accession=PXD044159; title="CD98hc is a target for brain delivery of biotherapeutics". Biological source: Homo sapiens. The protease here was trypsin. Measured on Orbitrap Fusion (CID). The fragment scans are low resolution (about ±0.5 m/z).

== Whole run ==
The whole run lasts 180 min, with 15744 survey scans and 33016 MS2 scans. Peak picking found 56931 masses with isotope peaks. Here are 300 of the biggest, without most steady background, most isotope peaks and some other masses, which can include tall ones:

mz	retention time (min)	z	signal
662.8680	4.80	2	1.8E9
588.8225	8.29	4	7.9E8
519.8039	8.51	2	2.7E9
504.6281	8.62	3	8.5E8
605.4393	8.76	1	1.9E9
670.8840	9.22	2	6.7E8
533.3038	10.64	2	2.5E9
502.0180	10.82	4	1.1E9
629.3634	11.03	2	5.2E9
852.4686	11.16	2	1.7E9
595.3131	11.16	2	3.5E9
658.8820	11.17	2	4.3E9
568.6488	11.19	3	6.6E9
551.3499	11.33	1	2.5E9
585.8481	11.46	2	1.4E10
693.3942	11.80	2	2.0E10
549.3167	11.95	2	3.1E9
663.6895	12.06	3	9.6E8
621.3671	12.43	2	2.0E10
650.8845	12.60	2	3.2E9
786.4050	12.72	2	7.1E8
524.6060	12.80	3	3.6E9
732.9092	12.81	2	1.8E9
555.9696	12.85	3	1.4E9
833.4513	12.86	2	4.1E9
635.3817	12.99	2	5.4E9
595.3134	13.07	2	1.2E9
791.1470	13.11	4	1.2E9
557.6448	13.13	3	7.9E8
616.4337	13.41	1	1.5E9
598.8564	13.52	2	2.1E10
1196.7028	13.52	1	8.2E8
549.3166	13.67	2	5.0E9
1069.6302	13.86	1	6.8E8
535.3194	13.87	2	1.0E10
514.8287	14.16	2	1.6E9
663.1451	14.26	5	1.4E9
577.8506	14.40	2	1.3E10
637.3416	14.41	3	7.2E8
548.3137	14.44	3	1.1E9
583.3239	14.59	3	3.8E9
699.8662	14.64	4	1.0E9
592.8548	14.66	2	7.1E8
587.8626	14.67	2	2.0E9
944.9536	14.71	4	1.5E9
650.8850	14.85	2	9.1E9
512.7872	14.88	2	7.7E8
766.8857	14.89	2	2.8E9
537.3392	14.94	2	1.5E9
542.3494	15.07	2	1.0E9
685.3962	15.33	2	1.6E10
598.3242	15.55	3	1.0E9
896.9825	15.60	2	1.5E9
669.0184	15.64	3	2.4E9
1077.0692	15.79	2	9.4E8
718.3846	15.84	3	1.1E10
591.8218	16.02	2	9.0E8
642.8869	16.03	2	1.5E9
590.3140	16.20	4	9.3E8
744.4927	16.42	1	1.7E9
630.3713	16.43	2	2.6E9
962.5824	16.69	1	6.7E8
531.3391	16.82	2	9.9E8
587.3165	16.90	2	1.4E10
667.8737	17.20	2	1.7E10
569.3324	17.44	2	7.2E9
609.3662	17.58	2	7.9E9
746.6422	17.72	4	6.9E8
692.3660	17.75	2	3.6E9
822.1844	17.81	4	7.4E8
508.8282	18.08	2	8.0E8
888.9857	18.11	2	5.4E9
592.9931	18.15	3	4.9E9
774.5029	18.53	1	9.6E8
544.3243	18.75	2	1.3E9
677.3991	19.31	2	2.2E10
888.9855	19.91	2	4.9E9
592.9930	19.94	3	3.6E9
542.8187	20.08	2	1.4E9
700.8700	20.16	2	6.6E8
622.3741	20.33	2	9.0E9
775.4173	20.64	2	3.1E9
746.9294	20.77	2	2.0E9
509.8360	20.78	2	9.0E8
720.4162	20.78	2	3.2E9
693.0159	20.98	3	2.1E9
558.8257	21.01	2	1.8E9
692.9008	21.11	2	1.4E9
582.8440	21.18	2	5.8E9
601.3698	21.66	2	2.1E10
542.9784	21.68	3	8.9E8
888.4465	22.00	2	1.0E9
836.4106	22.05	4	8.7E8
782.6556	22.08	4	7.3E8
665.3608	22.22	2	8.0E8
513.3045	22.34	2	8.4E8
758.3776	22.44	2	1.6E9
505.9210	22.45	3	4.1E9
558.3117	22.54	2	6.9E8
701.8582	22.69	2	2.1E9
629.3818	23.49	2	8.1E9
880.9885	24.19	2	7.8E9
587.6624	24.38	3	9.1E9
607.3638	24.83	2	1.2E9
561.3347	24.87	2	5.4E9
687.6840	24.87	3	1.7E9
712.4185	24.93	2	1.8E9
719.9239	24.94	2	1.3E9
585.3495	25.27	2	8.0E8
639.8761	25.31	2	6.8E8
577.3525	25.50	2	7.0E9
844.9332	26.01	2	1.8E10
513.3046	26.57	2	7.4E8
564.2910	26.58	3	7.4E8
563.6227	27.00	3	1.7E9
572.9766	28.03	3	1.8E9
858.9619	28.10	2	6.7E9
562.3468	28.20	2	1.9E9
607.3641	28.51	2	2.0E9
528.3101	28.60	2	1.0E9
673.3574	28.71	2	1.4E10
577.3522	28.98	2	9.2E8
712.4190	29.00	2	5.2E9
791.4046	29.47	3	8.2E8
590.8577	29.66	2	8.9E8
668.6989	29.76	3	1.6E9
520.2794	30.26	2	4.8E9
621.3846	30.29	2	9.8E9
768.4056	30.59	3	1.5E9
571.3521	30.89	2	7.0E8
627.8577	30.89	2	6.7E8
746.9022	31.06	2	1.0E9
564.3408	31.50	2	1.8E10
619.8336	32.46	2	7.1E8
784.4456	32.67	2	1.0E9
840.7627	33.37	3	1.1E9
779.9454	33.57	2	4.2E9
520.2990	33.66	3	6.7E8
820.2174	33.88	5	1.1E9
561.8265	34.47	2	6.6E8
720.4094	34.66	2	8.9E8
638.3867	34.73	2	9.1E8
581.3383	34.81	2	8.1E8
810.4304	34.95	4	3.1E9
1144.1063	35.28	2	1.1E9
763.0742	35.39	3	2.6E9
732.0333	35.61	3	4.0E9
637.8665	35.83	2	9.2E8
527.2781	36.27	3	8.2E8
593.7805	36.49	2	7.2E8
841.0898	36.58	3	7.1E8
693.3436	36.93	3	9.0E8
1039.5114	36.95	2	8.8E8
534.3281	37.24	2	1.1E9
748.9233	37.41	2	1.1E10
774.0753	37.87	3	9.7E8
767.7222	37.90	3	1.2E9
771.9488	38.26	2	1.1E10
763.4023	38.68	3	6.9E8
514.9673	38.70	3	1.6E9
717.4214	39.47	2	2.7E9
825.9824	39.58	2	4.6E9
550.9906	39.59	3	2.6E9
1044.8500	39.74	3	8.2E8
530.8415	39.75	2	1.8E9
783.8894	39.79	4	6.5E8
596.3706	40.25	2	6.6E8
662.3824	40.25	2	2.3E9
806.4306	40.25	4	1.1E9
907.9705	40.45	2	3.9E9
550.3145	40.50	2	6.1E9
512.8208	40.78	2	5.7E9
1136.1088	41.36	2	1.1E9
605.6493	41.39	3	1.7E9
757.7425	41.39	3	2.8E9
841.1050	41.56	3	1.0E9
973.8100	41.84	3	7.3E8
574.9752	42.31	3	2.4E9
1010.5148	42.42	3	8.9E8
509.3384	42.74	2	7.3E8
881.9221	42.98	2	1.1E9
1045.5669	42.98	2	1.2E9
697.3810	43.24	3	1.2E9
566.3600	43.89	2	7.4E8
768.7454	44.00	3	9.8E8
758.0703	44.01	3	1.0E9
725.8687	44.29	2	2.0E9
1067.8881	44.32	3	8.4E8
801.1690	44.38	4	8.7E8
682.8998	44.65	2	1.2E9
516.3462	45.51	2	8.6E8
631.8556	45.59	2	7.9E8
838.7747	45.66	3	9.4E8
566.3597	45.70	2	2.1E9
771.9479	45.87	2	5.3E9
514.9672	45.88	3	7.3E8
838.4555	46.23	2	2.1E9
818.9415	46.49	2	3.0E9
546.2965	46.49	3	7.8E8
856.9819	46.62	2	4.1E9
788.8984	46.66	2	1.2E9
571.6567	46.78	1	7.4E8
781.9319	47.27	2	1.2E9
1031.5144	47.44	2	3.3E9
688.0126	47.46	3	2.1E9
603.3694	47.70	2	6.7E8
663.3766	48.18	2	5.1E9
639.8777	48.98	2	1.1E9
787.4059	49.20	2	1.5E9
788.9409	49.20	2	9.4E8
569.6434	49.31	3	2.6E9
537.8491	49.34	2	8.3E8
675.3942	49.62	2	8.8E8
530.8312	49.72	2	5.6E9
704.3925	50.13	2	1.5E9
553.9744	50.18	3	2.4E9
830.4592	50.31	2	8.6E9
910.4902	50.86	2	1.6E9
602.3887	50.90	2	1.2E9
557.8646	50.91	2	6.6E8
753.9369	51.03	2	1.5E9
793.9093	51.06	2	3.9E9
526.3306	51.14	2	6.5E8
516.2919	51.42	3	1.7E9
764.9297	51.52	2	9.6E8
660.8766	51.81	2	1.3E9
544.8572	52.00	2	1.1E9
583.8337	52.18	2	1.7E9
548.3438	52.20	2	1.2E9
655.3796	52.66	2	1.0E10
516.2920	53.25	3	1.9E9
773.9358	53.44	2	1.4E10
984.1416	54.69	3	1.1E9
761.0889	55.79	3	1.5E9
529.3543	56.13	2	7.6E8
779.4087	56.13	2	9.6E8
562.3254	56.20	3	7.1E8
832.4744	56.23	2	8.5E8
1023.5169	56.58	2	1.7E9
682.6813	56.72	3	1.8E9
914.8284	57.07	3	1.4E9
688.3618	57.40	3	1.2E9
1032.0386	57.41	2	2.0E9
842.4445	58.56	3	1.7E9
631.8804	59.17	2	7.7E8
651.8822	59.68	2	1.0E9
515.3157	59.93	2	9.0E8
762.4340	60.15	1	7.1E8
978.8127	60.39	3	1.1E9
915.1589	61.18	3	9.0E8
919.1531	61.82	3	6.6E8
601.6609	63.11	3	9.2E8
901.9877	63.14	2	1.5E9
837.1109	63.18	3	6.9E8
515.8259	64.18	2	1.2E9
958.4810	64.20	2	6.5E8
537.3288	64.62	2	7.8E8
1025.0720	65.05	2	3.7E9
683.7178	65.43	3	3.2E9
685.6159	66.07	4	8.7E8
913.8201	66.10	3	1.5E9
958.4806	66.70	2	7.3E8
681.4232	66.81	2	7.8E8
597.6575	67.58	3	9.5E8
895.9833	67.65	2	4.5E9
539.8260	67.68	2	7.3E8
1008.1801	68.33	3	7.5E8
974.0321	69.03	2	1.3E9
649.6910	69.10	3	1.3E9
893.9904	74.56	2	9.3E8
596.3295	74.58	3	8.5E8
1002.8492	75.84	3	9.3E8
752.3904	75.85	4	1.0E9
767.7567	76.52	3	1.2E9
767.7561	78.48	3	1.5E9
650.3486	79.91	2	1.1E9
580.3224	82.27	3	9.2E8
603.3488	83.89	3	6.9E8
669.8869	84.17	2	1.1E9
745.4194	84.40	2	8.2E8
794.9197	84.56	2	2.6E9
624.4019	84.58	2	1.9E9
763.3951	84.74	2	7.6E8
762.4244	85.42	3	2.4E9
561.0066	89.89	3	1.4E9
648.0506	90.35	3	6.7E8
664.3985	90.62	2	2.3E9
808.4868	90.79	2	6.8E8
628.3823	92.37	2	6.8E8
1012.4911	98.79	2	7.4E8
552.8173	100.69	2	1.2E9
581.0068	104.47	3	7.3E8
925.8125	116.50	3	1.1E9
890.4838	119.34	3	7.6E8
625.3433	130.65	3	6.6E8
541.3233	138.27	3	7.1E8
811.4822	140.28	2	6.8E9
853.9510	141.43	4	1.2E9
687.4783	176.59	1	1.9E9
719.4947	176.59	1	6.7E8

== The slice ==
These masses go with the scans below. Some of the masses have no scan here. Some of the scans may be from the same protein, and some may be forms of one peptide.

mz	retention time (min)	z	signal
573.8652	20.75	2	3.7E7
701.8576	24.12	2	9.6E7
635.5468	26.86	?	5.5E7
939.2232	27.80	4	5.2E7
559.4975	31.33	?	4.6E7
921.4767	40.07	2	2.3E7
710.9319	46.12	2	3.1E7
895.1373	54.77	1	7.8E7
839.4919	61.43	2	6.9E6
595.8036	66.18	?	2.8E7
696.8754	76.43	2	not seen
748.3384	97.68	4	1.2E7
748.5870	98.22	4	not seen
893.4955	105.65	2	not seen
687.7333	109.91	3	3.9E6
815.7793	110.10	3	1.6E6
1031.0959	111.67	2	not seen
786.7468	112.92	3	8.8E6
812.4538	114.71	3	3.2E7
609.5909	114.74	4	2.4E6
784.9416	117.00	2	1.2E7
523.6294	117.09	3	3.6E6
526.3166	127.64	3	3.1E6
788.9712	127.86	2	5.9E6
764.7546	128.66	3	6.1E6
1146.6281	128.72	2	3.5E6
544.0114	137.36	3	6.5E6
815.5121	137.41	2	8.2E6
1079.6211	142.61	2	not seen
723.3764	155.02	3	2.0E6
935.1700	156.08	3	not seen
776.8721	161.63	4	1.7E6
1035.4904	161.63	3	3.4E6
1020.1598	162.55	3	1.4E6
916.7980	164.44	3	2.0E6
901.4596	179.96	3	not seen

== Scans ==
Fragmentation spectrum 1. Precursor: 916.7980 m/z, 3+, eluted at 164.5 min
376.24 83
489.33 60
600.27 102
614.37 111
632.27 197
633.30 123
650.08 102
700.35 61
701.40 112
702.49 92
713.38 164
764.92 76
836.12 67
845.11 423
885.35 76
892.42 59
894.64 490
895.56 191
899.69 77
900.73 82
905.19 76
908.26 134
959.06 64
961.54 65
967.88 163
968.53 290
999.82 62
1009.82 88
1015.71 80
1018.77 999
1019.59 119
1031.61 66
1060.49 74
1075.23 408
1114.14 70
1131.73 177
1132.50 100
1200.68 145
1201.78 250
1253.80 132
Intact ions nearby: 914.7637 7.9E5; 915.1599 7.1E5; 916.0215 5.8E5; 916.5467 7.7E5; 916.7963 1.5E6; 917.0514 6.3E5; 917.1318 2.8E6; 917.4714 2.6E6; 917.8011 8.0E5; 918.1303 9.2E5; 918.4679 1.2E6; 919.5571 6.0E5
Interpreted peaks: [(376.24, "y1"), (968.53, "y6"), (614.37, "y9(2+)"), (650.08, "y10(2+)"), (700.35, "y11(2+)"), (764.92, "y12(2+)"), (845.11, "y13(2+)"), (894.64, "y14(2+)"), (967.88, "y15(2+)"), (1018.77, "y16(2+)"), (1075.23, "y17(2+)"), (1131.73, "y18(2+)"), (1253.80, "y20(2+)"), (600.27, "b5"), (713.38, "b6"), (961.54, "b8"), (1060.49, "b9"), (885.35, "y14-H2O(2+)"), (959.06, "y15-H2O(2+)")]
Top candidate: IEDELITFVC[+57.0215]ETASATC[+57.0215]PVVHK[+229.1629]
Assignment confidence: 0.99
Runners-up: none in contention

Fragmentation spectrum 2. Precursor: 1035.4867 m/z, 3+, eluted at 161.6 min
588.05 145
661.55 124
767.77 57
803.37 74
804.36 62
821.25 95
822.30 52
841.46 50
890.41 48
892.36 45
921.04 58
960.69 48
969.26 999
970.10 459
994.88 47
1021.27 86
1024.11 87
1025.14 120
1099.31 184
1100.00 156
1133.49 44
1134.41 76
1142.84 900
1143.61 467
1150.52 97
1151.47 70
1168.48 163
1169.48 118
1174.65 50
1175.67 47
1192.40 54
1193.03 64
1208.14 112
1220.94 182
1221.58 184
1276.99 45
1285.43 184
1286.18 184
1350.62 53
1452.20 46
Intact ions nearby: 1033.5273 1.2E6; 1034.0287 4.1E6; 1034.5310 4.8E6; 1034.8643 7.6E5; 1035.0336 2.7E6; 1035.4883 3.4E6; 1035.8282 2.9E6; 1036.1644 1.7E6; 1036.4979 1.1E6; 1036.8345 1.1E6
Interpreted peaks: [(1174.65, "y7"), (588.05, "y7(2+)"), (841.46, "y11(2+)"), (969.26, "y14(2+)"), (1099.31, "y16(2+)"), (1142.84, "y17(2+)"), (1192.40, "y18(2+)"), (1220.94, "y19(2+)"), (1285.43, "y20(2+)"), (821.25, "b8"), (1168.48, "b11"), (803.37, "b8-H2O"), (1150.52, "b11-H2O"), (661.55, "y8(2+) or b13(2+)"), (822.30, "b8+i"), (1151.47, "b11-H2O+i"), (1169.48, "b11+i")]
Top candidate: DFSSVEGVSMEPGTFNVFPC[+57.0215]YQLHK[+229.1629]
Assignment confidence: 0.90
Runners-up: none in contention

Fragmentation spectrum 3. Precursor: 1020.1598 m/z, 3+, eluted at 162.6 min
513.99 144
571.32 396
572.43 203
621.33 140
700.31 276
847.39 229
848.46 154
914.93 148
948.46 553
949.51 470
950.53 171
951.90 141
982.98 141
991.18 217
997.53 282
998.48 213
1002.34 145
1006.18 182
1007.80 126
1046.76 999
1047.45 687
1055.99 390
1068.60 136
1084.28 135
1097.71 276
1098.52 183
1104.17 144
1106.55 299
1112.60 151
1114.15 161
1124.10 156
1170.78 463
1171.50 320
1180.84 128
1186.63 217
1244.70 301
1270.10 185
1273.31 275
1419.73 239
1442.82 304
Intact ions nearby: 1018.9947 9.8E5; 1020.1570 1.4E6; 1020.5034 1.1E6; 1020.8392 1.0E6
Interpreted peaks: [(571.32, "y5"), (700.31, "y6"), (847.39, "y7"), (948.46, "y8"), (1047.45, "y9"), (1055.99, "b16(2+)"), (1106.55, "b17(2+)"), (1244.70, "b19(2+)"), (1273.31, "b20(2+)"), (1442.82, "b23(2+)"), (997.53, "b15-H2O(2+)"), (1097.71, "b17-H2O(2+)"), (848.46, "y7+i")]
Top candidate: [+229.1629]-TLTYFN[+0.9840]YDQSGDFQTVTFEGPEIR
Assignment confidence: 0.35
Runners-up: [+229.1629]-TLTYFNYDQ[+0.9840]SGDFQTVTFEGPEIR (confidence 0.25); [+229.1629]-TLTYFNYDQSGDFQ[+0.9840]TVTFEGPEIR (confidence 0.20); something else (confidence 0.20)
Too few site-determining ions to place the modification firmly.

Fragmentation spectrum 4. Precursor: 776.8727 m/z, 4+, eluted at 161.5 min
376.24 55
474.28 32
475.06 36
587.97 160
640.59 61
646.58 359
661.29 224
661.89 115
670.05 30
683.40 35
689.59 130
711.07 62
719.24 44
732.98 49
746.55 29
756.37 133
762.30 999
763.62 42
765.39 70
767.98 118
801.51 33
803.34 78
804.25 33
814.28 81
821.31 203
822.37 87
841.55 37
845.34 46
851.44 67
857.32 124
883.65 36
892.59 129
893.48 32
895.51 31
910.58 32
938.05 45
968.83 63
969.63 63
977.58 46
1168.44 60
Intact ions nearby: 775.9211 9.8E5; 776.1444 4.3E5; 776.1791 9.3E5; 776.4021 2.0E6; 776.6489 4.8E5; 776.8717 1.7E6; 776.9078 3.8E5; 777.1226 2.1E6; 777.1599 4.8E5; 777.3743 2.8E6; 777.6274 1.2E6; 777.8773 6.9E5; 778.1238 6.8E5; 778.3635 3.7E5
The same neutral mass as scan 2, in a different charge state and at about the same time. Recurring here: that scan's b8, b11, y7(2+) and y11(2+).
Interpreted peaks: [(376.24, "y1"), (587.97, "y7(2+)"), (661.29, "y8(2+)"), (711.07, "y9(2+)"), (767.98, "y10(2+)"), (841.55, "y11(2+)"), (646.58, "y14(3+)"), (689.59, "y15(3+)"), (762.30, "y17(3+)"), (814.28, "y19(3+)"), (857.32, "y20(3+)"), (821.31, "b8"), (1168.44, "b11"), (661.89, "b13(2+)"), (892.59, "b17(2+)"), (803.34, "b8-H2O"), (756.37, "y17-H2O(3+) or y17-NH3(3+)"), (804.25, "b8-H2O+i"), (822.37, "b8+i")]
Top candidate: DFSSVEGVSMEPGTFNVFPC[+57.0215]YQLHK[+229.1629]
Assignment confidence: 0.99
Runners-up: none in contention

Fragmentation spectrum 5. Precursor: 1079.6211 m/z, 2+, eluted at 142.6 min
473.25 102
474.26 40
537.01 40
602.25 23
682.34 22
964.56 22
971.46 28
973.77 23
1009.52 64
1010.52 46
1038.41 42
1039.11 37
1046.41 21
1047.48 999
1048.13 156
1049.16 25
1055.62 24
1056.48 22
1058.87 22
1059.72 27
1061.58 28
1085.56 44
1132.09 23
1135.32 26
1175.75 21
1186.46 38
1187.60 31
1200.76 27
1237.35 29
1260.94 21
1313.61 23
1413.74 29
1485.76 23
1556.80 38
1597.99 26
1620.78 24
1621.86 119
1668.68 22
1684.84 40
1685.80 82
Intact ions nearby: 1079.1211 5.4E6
Interpreted peaks: [(473.25, "y2"), (602.25, "y3"), (1085.56, "y8"), (1313.61, "y10"), (1186.46, "b9"), (1485.76, "b12"), (1556.80, "b13"), (1685.80, "b14"), (1055.62, "b8-H2O"), (474.26, "y2+i"), (1187.60, "b9+i")]
Top candidate: [+229.1629]-M[+15.9949]IAGQVLDIN[+0.9840]LAAEPK[+229.1629]
Assignment confidence: 0.40
Runners-up: something else (confidence 0.60)

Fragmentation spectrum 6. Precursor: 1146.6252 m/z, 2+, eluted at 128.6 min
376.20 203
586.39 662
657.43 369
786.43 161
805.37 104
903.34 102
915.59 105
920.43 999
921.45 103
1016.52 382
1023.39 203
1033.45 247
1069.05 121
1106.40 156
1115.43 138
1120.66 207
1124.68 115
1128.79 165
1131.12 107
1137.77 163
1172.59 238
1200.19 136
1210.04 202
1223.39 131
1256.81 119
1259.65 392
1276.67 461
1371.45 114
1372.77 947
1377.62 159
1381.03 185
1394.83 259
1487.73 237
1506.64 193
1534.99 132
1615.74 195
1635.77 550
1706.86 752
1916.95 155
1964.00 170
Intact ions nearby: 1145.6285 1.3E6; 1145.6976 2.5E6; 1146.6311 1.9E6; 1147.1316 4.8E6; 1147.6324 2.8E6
Interpreted peaks: [(376.20, "y1"), (586.39, "y3"), (657.43, "y4"), (786.43, "y5"), (915.59, "y6"), (1016.52, "y7"), (1115.43, "y8"), (1172.59, "y9"), (1259.65, "y10"), (1372.77, "y11"), (1487.73, "y12"), (1615.74, "y14"), (1964.00, "y17"), (805.37, "b6"), (920.43, "b7"), (1033.45, "b8"), (1120.66, "b9"), (1276.67, "b11"), (1377.62, "b12"), (1506.64, "b13"), (1635.77, "b14"), (1706.86, "b15"), (1916.95, "b17"), (903.34, "b7-NH3"), (1137.77, "prec-H2O(2+)"), (921.45, "b7+i")]
Top candidate: [+229.1629]-VFSNGADLSGVTEEAPLK[+229.1629]
Assignment confidence: 0.99
Runners-up: none in contention

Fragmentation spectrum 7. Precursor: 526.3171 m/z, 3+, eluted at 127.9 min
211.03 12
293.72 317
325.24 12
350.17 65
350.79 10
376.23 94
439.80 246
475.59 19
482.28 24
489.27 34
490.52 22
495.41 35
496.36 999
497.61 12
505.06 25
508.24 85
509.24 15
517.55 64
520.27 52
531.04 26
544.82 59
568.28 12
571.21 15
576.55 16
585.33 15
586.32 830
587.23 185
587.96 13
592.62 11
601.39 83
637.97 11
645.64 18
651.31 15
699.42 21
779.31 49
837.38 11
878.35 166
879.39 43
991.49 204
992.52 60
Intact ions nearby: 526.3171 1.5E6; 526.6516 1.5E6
Interpreted peaks: [(376.23, "y1"), (489.27, "y2"), (586.32, "y3"), (293.72, "y3(2+)"), (699.42, "y4"), (350.17, "y4(2+)"), (779.31, "b5"), (878.35, "b6"), (439.80, "b6(2+)"), (991.49, "b7"), (496.36, "b7(2+)"), (544.82, "b8(2+)"), (601.39, "b9(2+)"), (587.23, "y3+i"), (879.39, "b6+i"), (992.52, "b7+i")]
Top candidate: [+229.1629]-GSFEEVLPLK[+229.1629]
Assignment confidence: 0.99
Runners-up: none in contention

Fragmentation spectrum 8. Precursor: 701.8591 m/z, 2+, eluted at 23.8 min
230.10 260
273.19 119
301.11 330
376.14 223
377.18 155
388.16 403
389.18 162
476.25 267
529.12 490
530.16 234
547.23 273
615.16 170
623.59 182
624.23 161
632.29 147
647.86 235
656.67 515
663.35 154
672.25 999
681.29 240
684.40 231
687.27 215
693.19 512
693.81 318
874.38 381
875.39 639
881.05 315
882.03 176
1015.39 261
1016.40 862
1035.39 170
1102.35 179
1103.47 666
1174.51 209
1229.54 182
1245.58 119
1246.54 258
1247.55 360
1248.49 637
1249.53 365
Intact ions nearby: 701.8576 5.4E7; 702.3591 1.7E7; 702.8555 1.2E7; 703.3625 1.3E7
Interpreted peaks: [(529.12, "y4"), (1015.39, "y8"), (1102.35, "y9"), (301.11, "b1"), (388.16, "b2"), (632.29, "b4"), (874.38, "b6"), (1016.40, "b7-H2O"), (273.19, "a1"), (693.19, "prec-H2O(2+)"), (693.81, "prec-NH3(2+)"), (530.16, "y4+i")]
Top candidate: [+229.1629]-ASPFLEC[+57.0215]HGR
Assignment confidence: 0.90
Runners-up: [+229.1629]-SAPFIEC[+57.0215]HGR (confidence 0.05)
Another sequence also explains some of the peaks.

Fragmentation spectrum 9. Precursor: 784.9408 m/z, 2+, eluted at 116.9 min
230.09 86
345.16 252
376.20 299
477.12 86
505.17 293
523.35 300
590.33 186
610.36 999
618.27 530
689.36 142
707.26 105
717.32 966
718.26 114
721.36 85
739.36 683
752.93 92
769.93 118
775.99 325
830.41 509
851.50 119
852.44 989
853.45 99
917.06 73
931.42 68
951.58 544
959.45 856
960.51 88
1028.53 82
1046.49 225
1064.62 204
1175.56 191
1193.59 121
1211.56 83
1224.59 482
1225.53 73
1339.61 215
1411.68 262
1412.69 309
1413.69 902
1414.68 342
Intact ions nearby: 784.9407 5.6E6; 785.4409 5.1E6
Interpreted peaks: [(376.20, "y1"), (523.35, "y2"), (610.36, "y3"), (739.36, "y4"), (852.44, "y5"), (951.58, "y6"), (1064.62, "y7"), (1224.59, "y8"), (345.16, "b1"), (505.17, "b2"), (618.27, "b3"), (717.32, "b4"), (830.41, "b5"), (959.45, "b6"), (1046.49, "b7"), (1193.59, "b8"), (721.36, "y4-H2O"), (1028.53, "b7-H2O"), (1175.56, "b8-H2O"), (477.12, "a2"), (590.33, "a3"), (689.36, "a4"), (931.42, "a6"), (775.99, "prec-H2O(2+)"), (718.26, "b4+i"), (853.45, "y5+i"), (960.51, "b6+i"), (1225.53, "y8+i")]
Top candidate: [+229.1629]-DC[+57.0215]LVLESFK[+229.1629]
Assignment confidence: 0.99
Runners-up: none in contention

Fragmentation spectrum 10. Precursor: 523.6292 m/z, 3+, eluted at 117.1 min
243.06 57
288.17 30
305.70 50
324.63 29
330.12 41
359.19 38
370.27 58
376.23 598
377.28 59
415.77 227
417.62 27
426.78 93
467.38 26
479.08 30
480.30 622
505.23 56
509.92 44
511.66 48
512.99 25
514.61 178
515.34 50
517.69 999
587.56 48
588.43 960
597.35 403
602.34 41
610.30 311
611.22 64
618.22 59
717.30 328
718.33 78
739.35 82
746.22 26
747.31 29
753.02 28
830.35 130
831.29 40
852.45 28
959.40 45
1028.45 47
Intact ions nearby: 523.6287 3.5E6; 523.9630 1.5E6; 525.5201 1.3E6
The same neutral mass as scan 9, at another charge and at about the same time. Shared peaks include scan 9's b3, b4, b5, b6, y1, y3, y4 and y5.
Interpreted peaks: [(376.23, "y1"), (610.30, "y3"), (305.70, "y3(2+)"), (739.35, "y4"), (370.27, "y4(2+)"), (852.45, "y5"), (426.78, "y5(2+)"), (618.22, "b3"), (717.30, "b4"), (830.35, "b5"), (415.77, "b5(2+)"), (959.40, "b6"), (480.30, "b6(2+)"), (597.35, "b8(2+)"), (1028.45, "b7-H2O"), (514.61, "b7-H2O(2+)"), (588.43, "b8-H2O(2+)"), (517.69, "prec-H2O(3+)"), (377.28, "y1+i"), (611.22, "y3+i"), (718.33, "b4+i"), (831.29, "b5+i")]
Top candidate: [+229.1629]-DC[+57.0215]LVLESFK[+229.1629]
Assignment confidence: 0.99
Runners-up: none in contention

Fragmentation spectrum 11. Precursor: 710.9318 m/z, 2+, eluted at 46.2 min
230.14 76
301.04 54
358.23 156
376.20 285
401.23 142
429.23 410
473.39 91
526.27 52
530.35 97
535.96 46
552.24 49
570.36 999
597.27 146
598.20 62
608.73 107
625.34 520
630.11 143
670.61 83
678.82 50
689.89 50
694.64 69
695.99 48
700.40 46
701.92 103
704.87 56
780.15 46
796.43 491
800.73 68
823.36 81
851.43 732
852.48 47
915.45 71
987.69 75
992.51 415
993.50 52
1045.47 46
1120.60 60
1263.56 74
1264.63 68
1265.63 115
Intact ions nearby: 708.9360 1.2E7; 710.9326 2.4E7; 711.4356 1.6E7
Interpreted peaks: [(376.20, "y1"), (473.39, "y2"), (570.36, "y3"), (796.43, "y5"), (992.51, "y7"), (1120.60, "y9"), (301.04, "b1"), (358.23, "b2"), (429.23, "b3"), (526.27, "b4"), (625.34, "b5"), (851.43, "b7"), (1045.47, "b9"), (401.23, "a3"), (597.27, "a5"), (823.36, "a7"), (701.92, "prec-H2O(2+)"), (852.48, "b7+i"), (993.50, "y7+i")]
Top candidate: [+229.1629]-AGAPVPEPPK[+229.1629]
Assignment confidence: 0.99
Runners-up: none in contention

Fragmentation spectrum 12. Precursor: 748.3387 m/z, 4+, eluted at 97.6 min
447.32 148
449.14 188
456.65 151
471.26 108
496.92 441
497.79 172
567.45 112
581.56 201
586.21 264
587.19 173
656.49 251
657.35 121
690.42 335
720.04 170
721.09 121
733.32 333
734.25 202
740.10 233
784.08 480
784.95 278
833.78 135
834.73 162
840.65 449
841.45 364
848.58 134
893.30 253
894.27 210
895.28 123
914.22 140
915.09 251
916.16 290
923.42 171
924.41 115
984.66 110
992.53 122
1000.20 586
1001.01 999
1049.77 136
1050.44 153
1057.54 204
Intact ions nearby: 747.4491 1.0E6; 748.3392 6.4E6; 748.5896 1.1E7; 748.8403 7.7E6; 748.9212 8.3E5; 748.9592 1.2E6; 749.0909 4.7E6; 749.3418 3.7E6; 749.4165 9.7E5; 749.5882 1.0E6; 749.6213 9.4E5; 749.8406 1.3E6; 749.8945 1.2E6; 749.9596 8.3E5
Interpreted peaks: [(449.14, "y3"), (586.21, "y4"), (733.32, "y5"), (893.30, "y6"), (447.32, "y6(2+)"), (496.92, "y7(2+)"), (833.78, "y13(2+)"), (471.26, "b3"), (923.42, "b6"), (720.04, "b10(2+)"), (784.08, "b11(2+)"), (914.22, "b13(2+)"), (1000.20, "b15(2+)"), (1049.77, "b16(2+)"), (656.49, "y15(3+) or y10(2+)"), (840.65, "b12(2+) or y19(3+)"), (734.25, "y5+i"), (924.41, "b6+i")]
Top candidate: [+229.1629]-GLAYC[+57.0215]ETHYNQLFGDVC[+57.0215]FHC[+57.0215]NR
Assignment confidence: 0.99
Runners-up: none in contention

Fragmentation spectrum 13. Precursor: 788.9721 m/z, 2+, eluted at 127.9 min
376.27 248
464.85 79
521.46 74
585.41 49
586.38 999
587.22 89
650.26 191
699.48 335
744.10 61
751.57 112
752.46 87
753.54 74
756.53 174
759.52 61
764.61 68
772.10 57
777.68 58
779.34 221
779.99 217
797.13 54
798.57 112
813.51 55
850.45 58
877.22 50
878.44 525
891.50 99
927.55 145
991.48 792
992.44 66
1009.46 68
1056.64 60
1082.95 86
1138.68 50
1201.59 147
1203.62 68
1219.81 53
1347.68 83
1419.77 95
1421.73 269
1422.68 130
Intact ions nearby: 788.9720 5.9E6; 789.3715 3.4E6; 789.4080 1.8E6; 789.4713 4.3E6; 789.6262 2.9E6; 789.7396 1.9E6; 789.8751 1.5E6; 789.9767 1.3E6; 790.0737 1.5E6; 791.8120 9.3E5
The same neutral mass as scan 7, at another charge and at about the same time. Recurring here: scan 7's b5, b6, b7, y1, y3 and y4.
Interpreted peaks: [(376.27, "y1"), (586.38, "y3"), (699.48, "y4"), (798.57, "y5"), (927.55, "y6"), (1056.64, "y7"), (1203.62, "y8"), (521.46, "b3"), (650.26, "b4"), (779.34, "b5"), (878.44, "b6"), (991.48, "b7"), (1201.59, "b9"), (850.45, "a6"), (779.99, "prec-H2O(2+)"), (587.22, "y3+i"), (992.44, "b7+i")]
Top candidate: [+229.1629]-GSFEEVLPLK[+229.1629]
Assignment confidence: 0.99
Runners-up: none in contention

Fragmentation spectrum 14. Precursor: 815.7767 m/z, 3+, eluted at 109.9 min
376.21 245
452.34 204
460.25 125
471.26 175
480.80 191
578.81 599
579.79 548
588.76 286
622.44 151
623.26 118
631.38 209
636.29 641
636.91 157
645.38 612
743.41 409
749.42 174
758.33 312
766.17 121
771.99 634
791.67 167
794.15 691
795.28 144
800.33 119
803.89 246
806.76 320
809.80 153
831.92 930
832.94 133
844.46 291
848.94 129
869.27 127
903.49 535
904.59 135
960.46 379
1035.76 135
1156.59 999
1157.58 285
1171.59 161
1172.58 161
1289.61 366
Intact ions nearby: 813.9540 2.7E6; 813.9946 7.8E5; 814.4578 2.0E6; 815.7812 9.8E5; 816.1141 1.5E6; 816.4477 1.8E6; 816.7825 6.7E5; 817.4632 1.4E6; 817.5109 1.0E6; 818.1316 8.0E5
Interpreted peaks: [(376.21, "y1"), (749.42, "y4"), (903.49, "y6"), (452.34, "y6(2+)"), (960.46, "y7"), (480.80, "y7(2+)"), (1156.59, "y9"), (578.81, "y9(2+)"), (844.46, "y14(2+)"), (758.33, "b4"), (588.76, "b8(2+)"), (1289.61, "b9"), (645.38, "b9(2+)"), (743.41, "b11(2+)"), (771.99, "b12(2+)"), (848.94, "b14(2+)"), (1035.76, "b17(2+)"), (636.29, "b9-H2O(2+) or y16-H2O(3+)"), (809.80, "prec-H2O(3+)"), (904.59, "y6+i"), (1157.58, "y9+i")]
Top candidate: [+229.1629]-YEVHPYGTLPVGPGPEFK[+229.1629]
Assignment confidence: 0.90
Runners-up: none in contention

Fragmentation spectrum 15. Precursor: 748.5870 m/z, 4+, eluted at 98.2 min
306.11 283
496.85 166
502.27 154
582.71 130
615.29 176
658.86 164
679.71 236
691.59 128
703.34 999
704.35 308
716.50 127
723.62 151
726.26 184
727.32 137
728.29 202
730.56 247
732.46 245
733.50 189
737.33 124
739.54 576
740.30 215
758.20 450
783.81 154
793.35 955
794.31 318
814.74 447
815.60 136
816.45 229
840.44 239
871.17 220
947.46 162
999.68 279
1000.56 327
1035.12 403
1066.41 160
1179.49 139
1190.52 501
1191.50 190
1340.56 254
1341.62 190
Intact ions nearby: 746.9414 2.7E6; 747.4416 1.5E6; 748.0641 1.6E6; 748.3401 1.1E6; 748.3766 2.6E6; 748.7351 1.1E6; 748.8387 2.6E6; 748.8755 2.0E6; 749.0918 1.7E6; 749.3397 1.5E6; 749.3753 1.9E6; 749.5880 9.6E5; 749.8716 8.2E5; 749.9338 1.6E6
Interpreted peaks: none
Top candidate: no peptide assigned

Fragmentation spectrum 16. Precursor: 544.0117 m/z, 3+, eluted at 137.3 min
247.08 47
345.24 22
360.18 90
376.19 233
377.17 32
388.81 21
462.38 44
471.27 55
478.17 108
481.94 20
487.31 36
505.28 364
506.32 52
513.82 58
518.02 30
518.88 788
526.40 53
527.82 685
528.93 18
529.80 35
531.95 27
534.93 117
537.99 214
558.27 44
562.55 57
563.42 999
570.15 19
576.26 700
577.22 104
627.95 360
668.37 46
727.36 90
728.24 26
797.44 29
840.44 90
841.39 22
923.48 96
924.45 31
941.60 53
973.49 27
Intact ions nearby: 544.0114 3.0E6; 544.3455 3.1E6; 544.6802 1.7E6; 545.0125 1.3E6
Interpreted peaks: [(376.19, "y1"), (505.28, "y2"), (576.26, "y3"), (345.24, "y4(2+)"), (388.81, "y5(2+)"), (481.94, "y7(2+)"), (668.37, "b4"), (797.44, "b5"), (941.60, "b7"), (471.27, "b7(2+)"), (527.82, "b8(2+)"), (563.42, "b9(2+)"), (627.95, "b10(2+)"), (487.31, "y2-H2O"), (558.27, "y3-H2O"), (923.48, "b7-H2O"), (462.38, "b7-H2O(2+)"), (518.88, "b8-H2O(2+)"), (537.99, "prec-H2O(3+)"), (377.17, "y1+i"), (506.32, "y2+i"), (577.22, "y3+i"), (924.45, "b7-H2O+i")]
Top candidate: [+229.1629]-LLLVEGSIAEK[+229.1629]
Assignment confidence: 0.99
Runners-up: none in contention

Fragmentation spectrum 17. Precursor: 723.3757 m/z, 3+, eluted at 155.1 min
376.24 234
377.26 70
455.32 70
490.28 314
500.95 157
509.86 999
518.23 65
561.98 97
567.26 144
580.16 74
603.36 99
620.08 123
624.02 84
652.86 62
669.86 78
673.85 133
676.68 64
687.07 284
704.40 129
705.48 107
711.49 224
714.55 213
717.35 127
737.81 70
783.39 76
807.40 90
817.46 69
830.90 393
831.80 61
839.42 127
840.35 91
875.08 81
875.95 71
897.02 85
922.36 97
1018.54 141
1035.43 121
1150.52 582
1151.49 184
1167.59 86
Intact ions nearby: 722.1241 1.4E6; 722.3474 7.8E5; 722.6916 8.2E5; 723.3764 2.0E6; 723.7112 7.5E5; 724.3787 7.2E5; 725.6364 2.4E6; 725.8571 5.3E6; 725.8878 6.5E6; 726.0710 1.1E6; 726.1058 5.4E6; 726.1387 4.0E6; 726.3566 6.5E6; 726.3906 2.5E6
Interpreted peaks: [(376.24, "y1"), (490.28, "y2"), (603.36, "y3"), (704.40, "y4"), (1018.54, "y7"), (509.86, "y7(2+)"), (567.26, "y8(2+)"), (624.02, "y9(2+)"), (737.81, "y11(2+)"), (830.90, "y13(2+)"), (807.40, "b5"), (922.36, "b6"), (1035.43, "b7"), (518.23, "b7(2+)"), (1150.52, "b8"), (652.86, "b10(2+)"), (783.39, "b12(2+)"), (897.02, "b14(2+)"), (500.95, "y7-H2O(2+)"), (717.35, "prec-H2O(3+)"), (1151.49, "b8+i")]
Top candidate: [+229.1629]-FMADIDLDPGC[+57.0215]TLNK[+229.1629]
Assignment confidence: 0.99
Runners-up: none in contention

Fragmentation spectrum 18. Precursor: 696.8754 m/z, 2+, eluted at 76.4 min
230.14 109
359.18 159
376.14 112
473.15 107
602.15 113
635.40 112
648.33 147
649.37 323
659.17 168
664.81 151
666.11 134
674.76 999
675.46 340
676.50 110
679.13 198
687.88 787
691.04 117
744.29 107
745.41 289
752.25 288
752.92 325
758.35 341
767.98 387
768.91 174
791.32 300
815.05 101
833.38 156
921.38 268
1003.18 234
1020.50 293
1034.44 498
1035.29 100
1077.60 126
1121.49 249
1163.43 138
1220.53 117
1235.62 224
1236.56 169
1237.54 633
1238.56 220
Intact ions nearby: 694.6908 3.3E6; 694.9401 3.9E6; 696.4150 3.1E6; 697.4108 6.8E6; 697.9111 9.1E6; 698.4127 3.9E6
Interpreted peaks: [(635.40, "y5"), (791.32, "y7"), (1034.44, "y9"), (359.18, "b1"), (602.15, "b3"), (659.17, "b4"), (758.35, "b5"), (921.38, "b6"), (1020.50, "b7"), (1121.49, "b8"), (687.88, "prec-H2O(2+)"), (1035.29, "y9+i")]
Top candidate: [+229.1629]-EGWGVYVTPR
Assignment confidence: 0.99
Runners-up: none in contention

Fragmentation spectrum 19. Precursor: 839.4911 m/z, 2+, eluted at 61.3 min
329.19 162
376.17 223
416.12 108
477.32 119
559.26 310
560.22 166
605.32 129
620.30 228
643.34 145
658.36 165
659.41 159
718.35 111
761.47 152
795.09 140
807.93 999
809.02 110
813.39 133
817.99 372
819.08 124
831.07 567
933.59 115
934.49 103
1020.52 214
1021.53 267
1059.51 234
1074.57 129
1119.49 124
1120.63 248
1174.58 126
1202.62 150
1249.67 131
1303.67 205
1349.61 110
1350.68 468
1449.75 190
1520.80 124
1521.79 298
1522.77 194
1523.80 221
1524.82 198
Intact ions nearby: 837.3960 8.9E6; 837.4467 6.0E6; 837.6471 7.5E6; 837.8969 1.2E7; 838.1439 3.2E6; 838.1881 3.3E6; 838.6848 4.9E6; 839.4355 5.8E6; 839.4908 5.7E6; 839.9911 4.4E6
Interpreted peaks: [(376.17, "y1"), (477.32, "y2"), (605.32, "y3"), (718.35, "y4"), (933.59, "y6"), (1020.52, "y7"), (1119.49, "y8"), (1349.61, "y10"), (329.19, "b1"), (559.26, "b3"), (658.36, "b4")]
Top candidate: [+229.1629]-VTEVSNTLQTK[+229.1629]
Assignment confidence: 0.99
Runners-up: none in contention

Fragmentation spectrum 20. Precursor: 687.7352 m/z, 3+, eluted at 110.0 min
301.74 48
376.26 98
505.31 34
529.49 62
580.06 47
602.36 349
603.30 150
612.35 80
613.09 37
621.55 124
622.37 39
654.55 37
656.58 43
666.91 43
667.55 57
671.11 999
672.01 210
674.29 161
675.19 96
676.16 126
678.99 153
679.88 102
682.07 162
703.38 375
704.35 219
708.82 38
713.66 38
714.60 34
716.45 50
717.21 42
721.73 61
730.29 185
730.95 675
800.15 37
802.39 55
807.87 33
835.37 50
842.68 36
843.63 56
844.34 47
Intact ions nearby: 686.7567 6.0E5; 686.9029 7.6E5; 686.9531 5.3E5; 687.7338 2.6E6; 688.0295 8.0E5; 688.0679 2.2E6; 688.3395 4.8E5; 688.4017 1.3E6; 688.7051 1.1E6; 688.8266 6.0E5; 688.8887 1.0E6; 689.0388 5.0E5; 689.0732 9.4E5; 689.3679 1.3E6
Interpreted peaks: [(376.26, "y1"), (505.31, "y2"), (602.36, "y3"), (301.74, "y3(2+)"), (703.38, "y4"), (802.39, "y5"), (716.45, "b5"), (529.49, "b8(2+)"), (730.29, "b12(2+)"), (843.63, "b14(2+)"), (621.55, "b10-H2O(2+)"), (671.11, "b11-H2O(2+)"), (682.07, "prec-H2O(3+)"), (603.30, "y3+i"), (704.35, "y4+i")]
Top candidate: [+229.1629]-GISQTN[+0.9840]LITTVTPEK[+229.1629]
Assignment confidence: 0.60
Runners-up: [+229.1629]-GISQ[+0.9840]TNLITTVTPEK[+229.1629] (confidence 0.20); something else (confidence 0.20)
Too few site-determining ions to place the modification firmly.

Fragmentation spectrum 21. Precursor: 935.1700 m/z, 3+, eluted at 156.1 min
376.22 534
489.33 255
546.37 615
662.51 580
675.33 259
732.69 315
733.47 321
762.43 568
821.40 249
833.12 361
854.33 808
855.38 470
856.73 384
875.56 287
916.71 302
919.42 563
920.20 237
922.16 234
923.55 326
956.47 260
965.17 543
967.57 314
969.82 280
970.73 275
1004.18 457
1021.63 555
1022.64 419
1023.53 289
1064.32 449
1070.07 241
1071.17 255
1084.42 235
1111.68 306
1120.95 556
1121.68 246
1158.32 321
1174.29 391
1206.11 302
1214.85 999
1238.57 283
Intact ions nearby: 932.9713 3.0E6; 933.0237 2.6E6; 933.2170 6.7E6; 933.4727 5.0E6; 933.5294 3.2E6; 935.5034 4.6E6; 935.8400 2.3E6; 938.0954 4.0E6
Interpreted peaks: [(376.22, "y1"), (489.33, "y2"), (546.37, "y3"), (675.33, "y4"), (762.43, "y5"), (875.56, "y6"), (732.69, "y12(2+)"), (1174.29, "y20(2+)"), (1238.57, "b11"), (965.17, "b18(2+)"), (1021.63, "b19(2+)"), (1158.32, "b22(2+)"), (1214.85, "b23(2+)"), (956.47, "b18-H2O(2+) or b18-NH3(2+)")]
Top candidate: TLNQPDSQLQLTTGNGLFLSEGLK[+229.1629]
Assignment confidence: 0.90
Runners-up: none in contention

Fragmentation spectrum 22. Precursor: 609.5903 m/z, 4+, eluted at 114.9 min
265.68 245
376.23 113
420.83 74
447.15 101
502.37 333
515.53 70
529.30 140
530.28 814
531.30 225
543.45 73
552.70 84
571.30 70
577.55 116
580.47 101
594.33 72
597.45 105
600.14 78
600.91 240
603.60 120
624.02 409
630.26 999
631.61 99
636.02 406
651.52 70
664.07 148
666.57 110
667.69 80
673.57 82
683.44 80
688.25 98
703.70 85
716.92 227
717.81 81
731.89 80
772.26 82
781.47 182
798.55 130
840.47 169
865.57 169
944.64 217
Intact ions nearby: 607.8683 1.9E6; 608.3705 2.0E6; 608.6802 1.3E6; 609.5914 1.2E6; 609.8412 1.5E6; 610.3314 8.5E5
Interpreted peaks: [(376.23, "y1"), (530.28, "y3"), (688.25, "y5"), (580.47, "y10(2+)"), (666.57, "y12(2+)"), (716.92, "y13(2+)"), (798.55, "y14(2+)"), (529.30, "b3"), (630.26, "b4"), (840.47, "b6"), (420.83, "b6(2+)"), (502.37, "b7(2+)"), (731.89, "b12(2+)"), (781.47, "b13(2+)"), (571.30, "y10-H2O(2+)"), (865.57, "b15-H2O(2+)"), (531.30, "y3+i")]
Top candidate: [+229.1629]-VTVTPIYTDGEGVSVSAPGK[+229.1629]
Assignment confidence: 0.99
Runners-up: none in contention

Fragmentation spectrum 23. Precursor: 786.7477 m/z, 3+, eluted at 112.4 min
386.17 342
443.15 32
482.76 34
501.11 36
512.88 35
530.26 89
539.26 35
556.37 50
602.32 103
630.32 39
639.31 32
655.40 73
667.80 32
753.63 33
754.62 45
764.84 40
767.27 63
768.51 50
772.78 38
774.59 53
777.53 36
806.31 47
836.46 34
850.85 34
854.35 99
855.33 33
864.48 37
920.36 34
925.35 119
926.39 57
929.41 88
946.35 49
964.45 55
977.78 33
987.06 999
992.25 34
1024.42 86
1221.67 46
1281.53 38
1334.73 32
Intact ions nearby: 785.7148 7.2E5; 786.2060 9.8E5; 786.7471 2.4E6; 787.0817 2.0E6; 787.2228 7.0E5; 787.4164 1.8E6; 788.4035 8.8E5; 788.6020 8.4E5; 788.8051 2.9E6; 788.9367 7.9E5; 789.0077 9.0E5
Interpreted peaks: [(386.17, "y3"), (501.11, "y4"), (630.32, "y5"), (767.27, "y6"), (854.35, "y7"), (925.35, "y8"), (1024.42, "y9"), (1281.53, "y12"), (806.31, "b5"), (964.45, "b7"), (1221.67, "b10"), (1334.73, "b11"), (667.80, "b11(2+)"), (929.41, "b16(2+)"), (987.06, "b17(2+)"), (530.26, "b8-H2O(2+)"), (602.32, "b10-H2O(2+)"), (855.33, "y7+i"), (926.39, "y8+i")]
Top candidate: [+229.1629]-LAQTYGTLSGLVASHEDPNR
Assignment confidence: 0.99
Runners-up: none in contention

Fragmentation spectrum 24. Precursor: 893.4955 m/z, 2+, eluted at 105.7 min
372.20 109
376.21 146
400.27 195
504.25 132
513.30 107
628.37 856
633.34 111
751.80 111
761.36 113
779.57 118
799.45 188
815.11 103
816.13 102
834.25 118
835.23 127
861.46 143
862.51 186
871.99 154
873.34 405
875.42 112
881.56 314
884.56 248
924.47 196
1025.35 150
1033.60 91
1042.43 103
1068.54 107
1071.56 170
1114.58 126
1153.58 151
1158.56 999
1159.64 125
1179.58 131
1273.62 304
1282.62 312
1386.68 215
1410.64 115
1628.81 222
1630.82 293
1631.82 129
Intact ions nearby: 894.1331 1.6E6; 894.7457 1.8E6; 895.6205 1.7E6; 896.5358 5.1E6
Interpreted peaks: [(376.21, "y1"), (504.25, "y2"), (633.34, "y3"), (761.36, "y4"), (924.47, "y5"), (1071.56, "y6"), (1158.56, "y7"), (1273.62, "y8"), (1386.68, "y9"), (400.27, "b2"), (513.30, "b3"), (628.37, "b4"), (862.51, "b6"), (1153.58, "b8"), (1282.62, "b9"), (1410.64, "b10"), (372.20, "a2"), (884.56, "prec-H2O(2+)"), (1159.64, "y7+i")]
Top candidate: [+229.1629]-GIIDSFYQEQK[+229.1629]
Assignment confidence: 0.99
Runners-up: none in contention

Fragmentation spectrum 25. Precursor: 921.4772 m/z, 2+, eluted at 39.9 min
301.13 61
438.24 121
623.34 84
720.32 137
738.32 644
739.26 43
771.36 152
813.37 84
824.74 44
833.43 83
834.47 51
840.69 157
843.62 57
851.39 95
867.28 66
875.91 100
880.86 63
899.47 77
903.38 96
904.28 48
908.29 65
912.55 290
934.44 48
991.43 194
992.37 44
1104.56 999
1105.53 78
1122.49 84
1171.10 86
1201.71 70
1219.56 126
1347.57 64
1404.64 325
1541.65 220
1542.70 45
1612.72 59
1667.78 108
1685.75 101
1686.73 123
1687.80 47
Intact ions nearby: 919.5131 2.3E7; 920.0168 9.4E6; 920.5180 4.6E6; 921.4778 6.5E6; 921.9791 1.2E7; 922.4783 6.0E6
Interpreted peaks: [(934.44, "y8"), (991.43, "y9"), (1104.56, "y10"), (1219.56, "y11"), (1347.57, "y12"), (1404.64, "y13"), (1541.65, "y14"), (771.36, "y14(2+)"), (301.13, "b1"), (438.24, "b2"), (623.34, "b4"), (738.32, "b5"), (851.39, "b6"), (908.29, "b7"), (1122.49, "b9"), (1667.78, "b14"), (720.32, "y6 or b5-H2O"), (833.43, "y7 or b6-H2O"), (912.55, "prec-H2O(2+)"), (739.26, "b5+i"), (1542.70, "y14+i")]
Top candidate: [+229.1629]-AHGQDLGTLGSC[+57.0215]LQR
Assignment confidence: 0.99
Runners-up: none in contention

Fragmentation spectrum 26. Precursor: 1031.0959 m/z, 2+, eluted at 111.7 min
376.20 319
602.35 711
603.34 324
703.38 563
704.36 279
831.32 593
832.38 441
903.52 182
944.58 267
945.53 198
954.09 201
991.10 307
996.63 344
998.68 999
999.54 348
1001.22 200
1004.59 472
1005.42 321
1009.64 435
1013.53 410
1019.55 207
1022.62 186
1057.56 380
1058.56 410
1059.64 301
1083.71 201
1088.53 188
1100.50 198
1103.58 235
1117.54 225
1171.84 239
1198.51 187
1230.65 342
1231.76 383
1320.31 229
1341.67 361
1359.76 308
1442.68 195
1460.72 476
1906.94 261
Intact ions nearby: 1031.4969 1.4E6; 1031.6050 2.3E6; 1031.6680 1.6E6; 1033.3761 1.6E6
Interpreted peaks: [(376.20, "y1"), (602.35, "y3"), (703.38, "y4"), (903.52, "y6"), (1004.59, "y7"), (1117.54, "y8"), (1230.65, "y9"), (831.32, "b6"), (944.58, "b7"), (1057.56, "b8"), (1100.50, "y8-NH3"), (1341.67, "b11-NH3"), (1442.68, "b12-NH3"), (603.34, "y3+i"), (704.36, "y4+i"), (945.53, "b7+i"), (1005.42, "y7+i")]
Top candidate: [+229.1629]-GISQTN[+0.9840]LITTVTPEK[+229.1629]
Assignment confidence: 0.75
Runners-up: [+229.1629]-GISQ[+0.9840]TNLITTVTPEK[+229.1629] (confidence 0.20)
Too few site-determining ions to place the modification firmly.

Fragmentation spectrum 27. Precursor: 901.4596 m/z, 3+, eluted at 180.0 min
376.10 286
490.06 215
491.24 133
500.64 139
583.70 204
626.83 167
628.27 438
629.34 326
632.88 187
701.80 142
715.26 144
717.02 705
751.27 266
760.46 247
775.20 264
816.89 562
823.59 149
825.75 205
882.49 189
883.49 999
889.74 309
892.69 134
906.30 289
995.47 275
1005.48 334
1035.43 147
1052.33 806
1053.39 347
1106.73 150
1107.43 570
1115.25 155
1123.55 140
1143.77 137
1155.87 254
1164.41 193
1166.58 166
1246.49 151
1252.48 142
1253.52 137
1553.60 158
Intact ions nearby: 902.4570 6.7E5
Interpreted peaks: [(376.10, "y1"), (490.06, "y2"), (751.27, "y4"), (995.47, "y6"), (1052.33, "y7"), (583.70, "y8(2+)"), (1252.48, "y9"), (626.83, "y9(2+)"), (1143.77, "y18(2+)"), (628.27, "b4"), (775.20, "b5"), (906.30, "b6"), (1005.48, "b7"), (632.88, "b10(2+)"), (825.75, "b13(2+)"), (1107.43, "b18(2+)"), (1164.41, "b19(2+)"), (1035.43, "y7-NH3"), (889.74, "y14-H2O(2+)"), (1246.49, "b10-H2O"), (717.02, "b11-H2O(2+)"), (760.46, "b12-H2O(2+)"), (816.89, "b13-H2O(2+)"), (1053.39, "y7+i"), (1253.52, "y9+i")]
Top candidate: [+229.1629]-ADLVFMVDGSWSIGDENFNK[+229.1629]
Assignment confidence: 0.99
Runners-up: none in contention

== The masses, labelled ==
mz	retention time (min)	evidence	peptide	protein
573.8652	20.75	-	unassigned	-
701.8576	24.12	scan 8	[+229.1629]-ASPFLEC[+57.0215]HGR	COL4A3
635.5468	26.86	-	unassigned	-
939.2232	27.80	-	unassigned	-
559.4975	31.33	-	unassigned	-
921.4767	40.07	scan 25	[+229.1629]-AHGQDLGTLGSC[+57.0215]LQR	COL4A3
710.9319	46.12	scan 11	[+229.1629]-AGAPVPEPPK[+229.1629]	EPB41L3
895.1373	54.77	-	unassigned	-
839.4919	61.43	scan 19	[+229.1629]-VTEVSNTLQTK[+229.1629]	EMILIN3
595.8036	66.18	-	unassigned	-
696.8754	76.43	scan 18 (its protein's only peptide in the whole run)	[+229.1629]-EGWGVYVTPR	TOR1AIP1 (rests on one peptide)
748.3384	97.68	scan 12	[+229.1629]-GLAYC[+57.0215]ETHYNQLFGDVC[+57.0215]FHC[+57.0215]NR	LIMS1
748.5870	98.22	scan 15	unassigned	-
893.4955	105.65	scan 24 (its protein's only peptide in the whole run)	[+229.1629]-GIIDSFYQEQK[+229.1629]	ACSBG1 (rests on one peptide)
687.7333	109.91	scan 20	[+229.1629]-GISQTN[+0.9840]LITTVTPEK[+229.1629] (uncertain)	EPB41L3, if the peptide is right
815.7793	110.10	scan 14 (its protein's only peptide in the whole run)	[+229.1629]-YEVHPYGTLPVGPGPEFK[+229.1629]	ITGA10 (rests on one peptide)
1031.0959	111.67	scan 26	[+229.1629]-GISQTN[+0.9840]LITTVTPEK[+229.1629] (site uncertain)	EPB41L3
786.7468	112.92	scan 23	[+229.1629]-LAQTYGTLSGLVASHEDPNR	EMILIN3
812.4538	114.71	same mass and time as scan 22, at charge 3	[+229.1629]-VTVTPIYTDGEGVSVSAPGK[+229.1629]	COL14A1
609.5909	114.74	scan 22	[+229.1629]-VTVTPIYTDGEGVSVSAPGK[+229.1629]	COL14A1
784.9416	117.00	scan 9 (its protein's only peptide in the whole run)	[+229.1629]-DC[+57.0215]LVLESFK[+229.1629]	PIP5K1C (rests on one peptide)
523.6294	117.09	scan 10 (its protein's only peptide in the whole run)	[+229.1629]-DC[+57.0215]LVLESFK[+229.1629]	PIP5K1C (rests on one peptide)
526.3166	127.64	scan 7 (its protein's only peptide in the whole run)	[+229.1629]-GSFEEVLPLK[+229.1629]	RERG (rests on one peptide)
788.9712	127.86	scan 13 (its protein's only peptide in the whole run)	[+229.1629]-GSFEEVLPLK[+229.1629]	RERG (rests on one peptide)
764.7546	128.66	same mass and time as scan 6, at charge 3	[+229.1629]-VFSNGADLSGVTEEAPLK[+229.1629]	SERPINA1
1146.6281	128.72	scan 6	[+229.1629]-VFSNGADLSGVTEEAPLK[+229.1629]	SERPINA1
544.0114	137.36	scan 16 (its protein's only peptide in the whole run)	[+229.1629]-LLLVEGSIAEK[+229.1629]	FRZB (rests on one peptide)
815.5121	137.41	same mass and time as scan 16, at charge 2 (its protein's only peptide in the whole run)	[+229.1629]-LLLVEGSIAEK[+229.1629]	FRZB (rests on one peptide)
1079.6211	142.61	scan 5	[+229.1629]-M[+15.9949]IAGQVLDIN[+0.9840]LAAEPK[+229.1629] (only a guess)	HNRNPC, if the peptide is right
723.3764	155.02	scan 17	[+229.1629]-FMADIDLDPGC[+57.0215]TLNK[+229.1629]	TARS1
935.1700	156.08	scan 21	TLNQPDSQLQLTTGNGLFLSEGLK[+229.1629]	SERPINA1
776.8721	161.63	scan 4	DFSSVEGVSMEPGTFNVFPC[+57.0215]YQLHK[+229.1629]	COL14A1
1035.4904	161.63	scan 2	DFSSVEGVSMEPGTFNVFPC[+57.0215]YQLHK[+229.1629]	COL14A1
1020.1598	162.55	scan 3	[+229.1629]-TLTYFN[+0.9840]YDQSGDFQTVTFEGPEIR (only a guess)	COL14A1, if the peptide is right
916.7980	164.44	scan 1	IEDELITFVC[+57.0215]ETASATC[+57.0215]PVVHK[+229.1629]	COL14A1
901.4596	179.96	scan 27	[+229.1629]-ADLVFMVDGSWSIGDENFNK[+229.1629]	COL14A1

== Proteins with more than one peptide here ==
- Scans 1, 2, 4, 22 and 27: 4 peptides of Collagen alpha-1(XIV) chain (COL14A1, Q05707). These scans cover residues 806-825, 1031-1050, 1201-1222 and 1242-1266 of its 1796 residues. Scan 3 may belong here too.
- Scans 6 and 21: 2 peptides of Alpha-1-antitrypsin (SERPINA1, P01009). These scans cover residues 126-149 and 335-352 of its 418 residues.
- Scans 8 and 25: 2 peptides of Collagen alpha-3(IV) chain (COL4A3, Q01955). These scans cover residues 1482-1496 and 1610-1619 of its 1670 residues.
- Scans 11 and 26: 2 peptides of Band 4.1-like protein 3 (EPB41L3, Q9Y2J2). These scans cover residues 29-38 and 458-472 of its 1087 residues. Scan 20 may belong here too.
- Scans 19 and 23: 2 peptides of EMILIN-3 (EMILIN3, Q9NT22). These scans cover residues 193-212 and 255-265 of its 766 residues.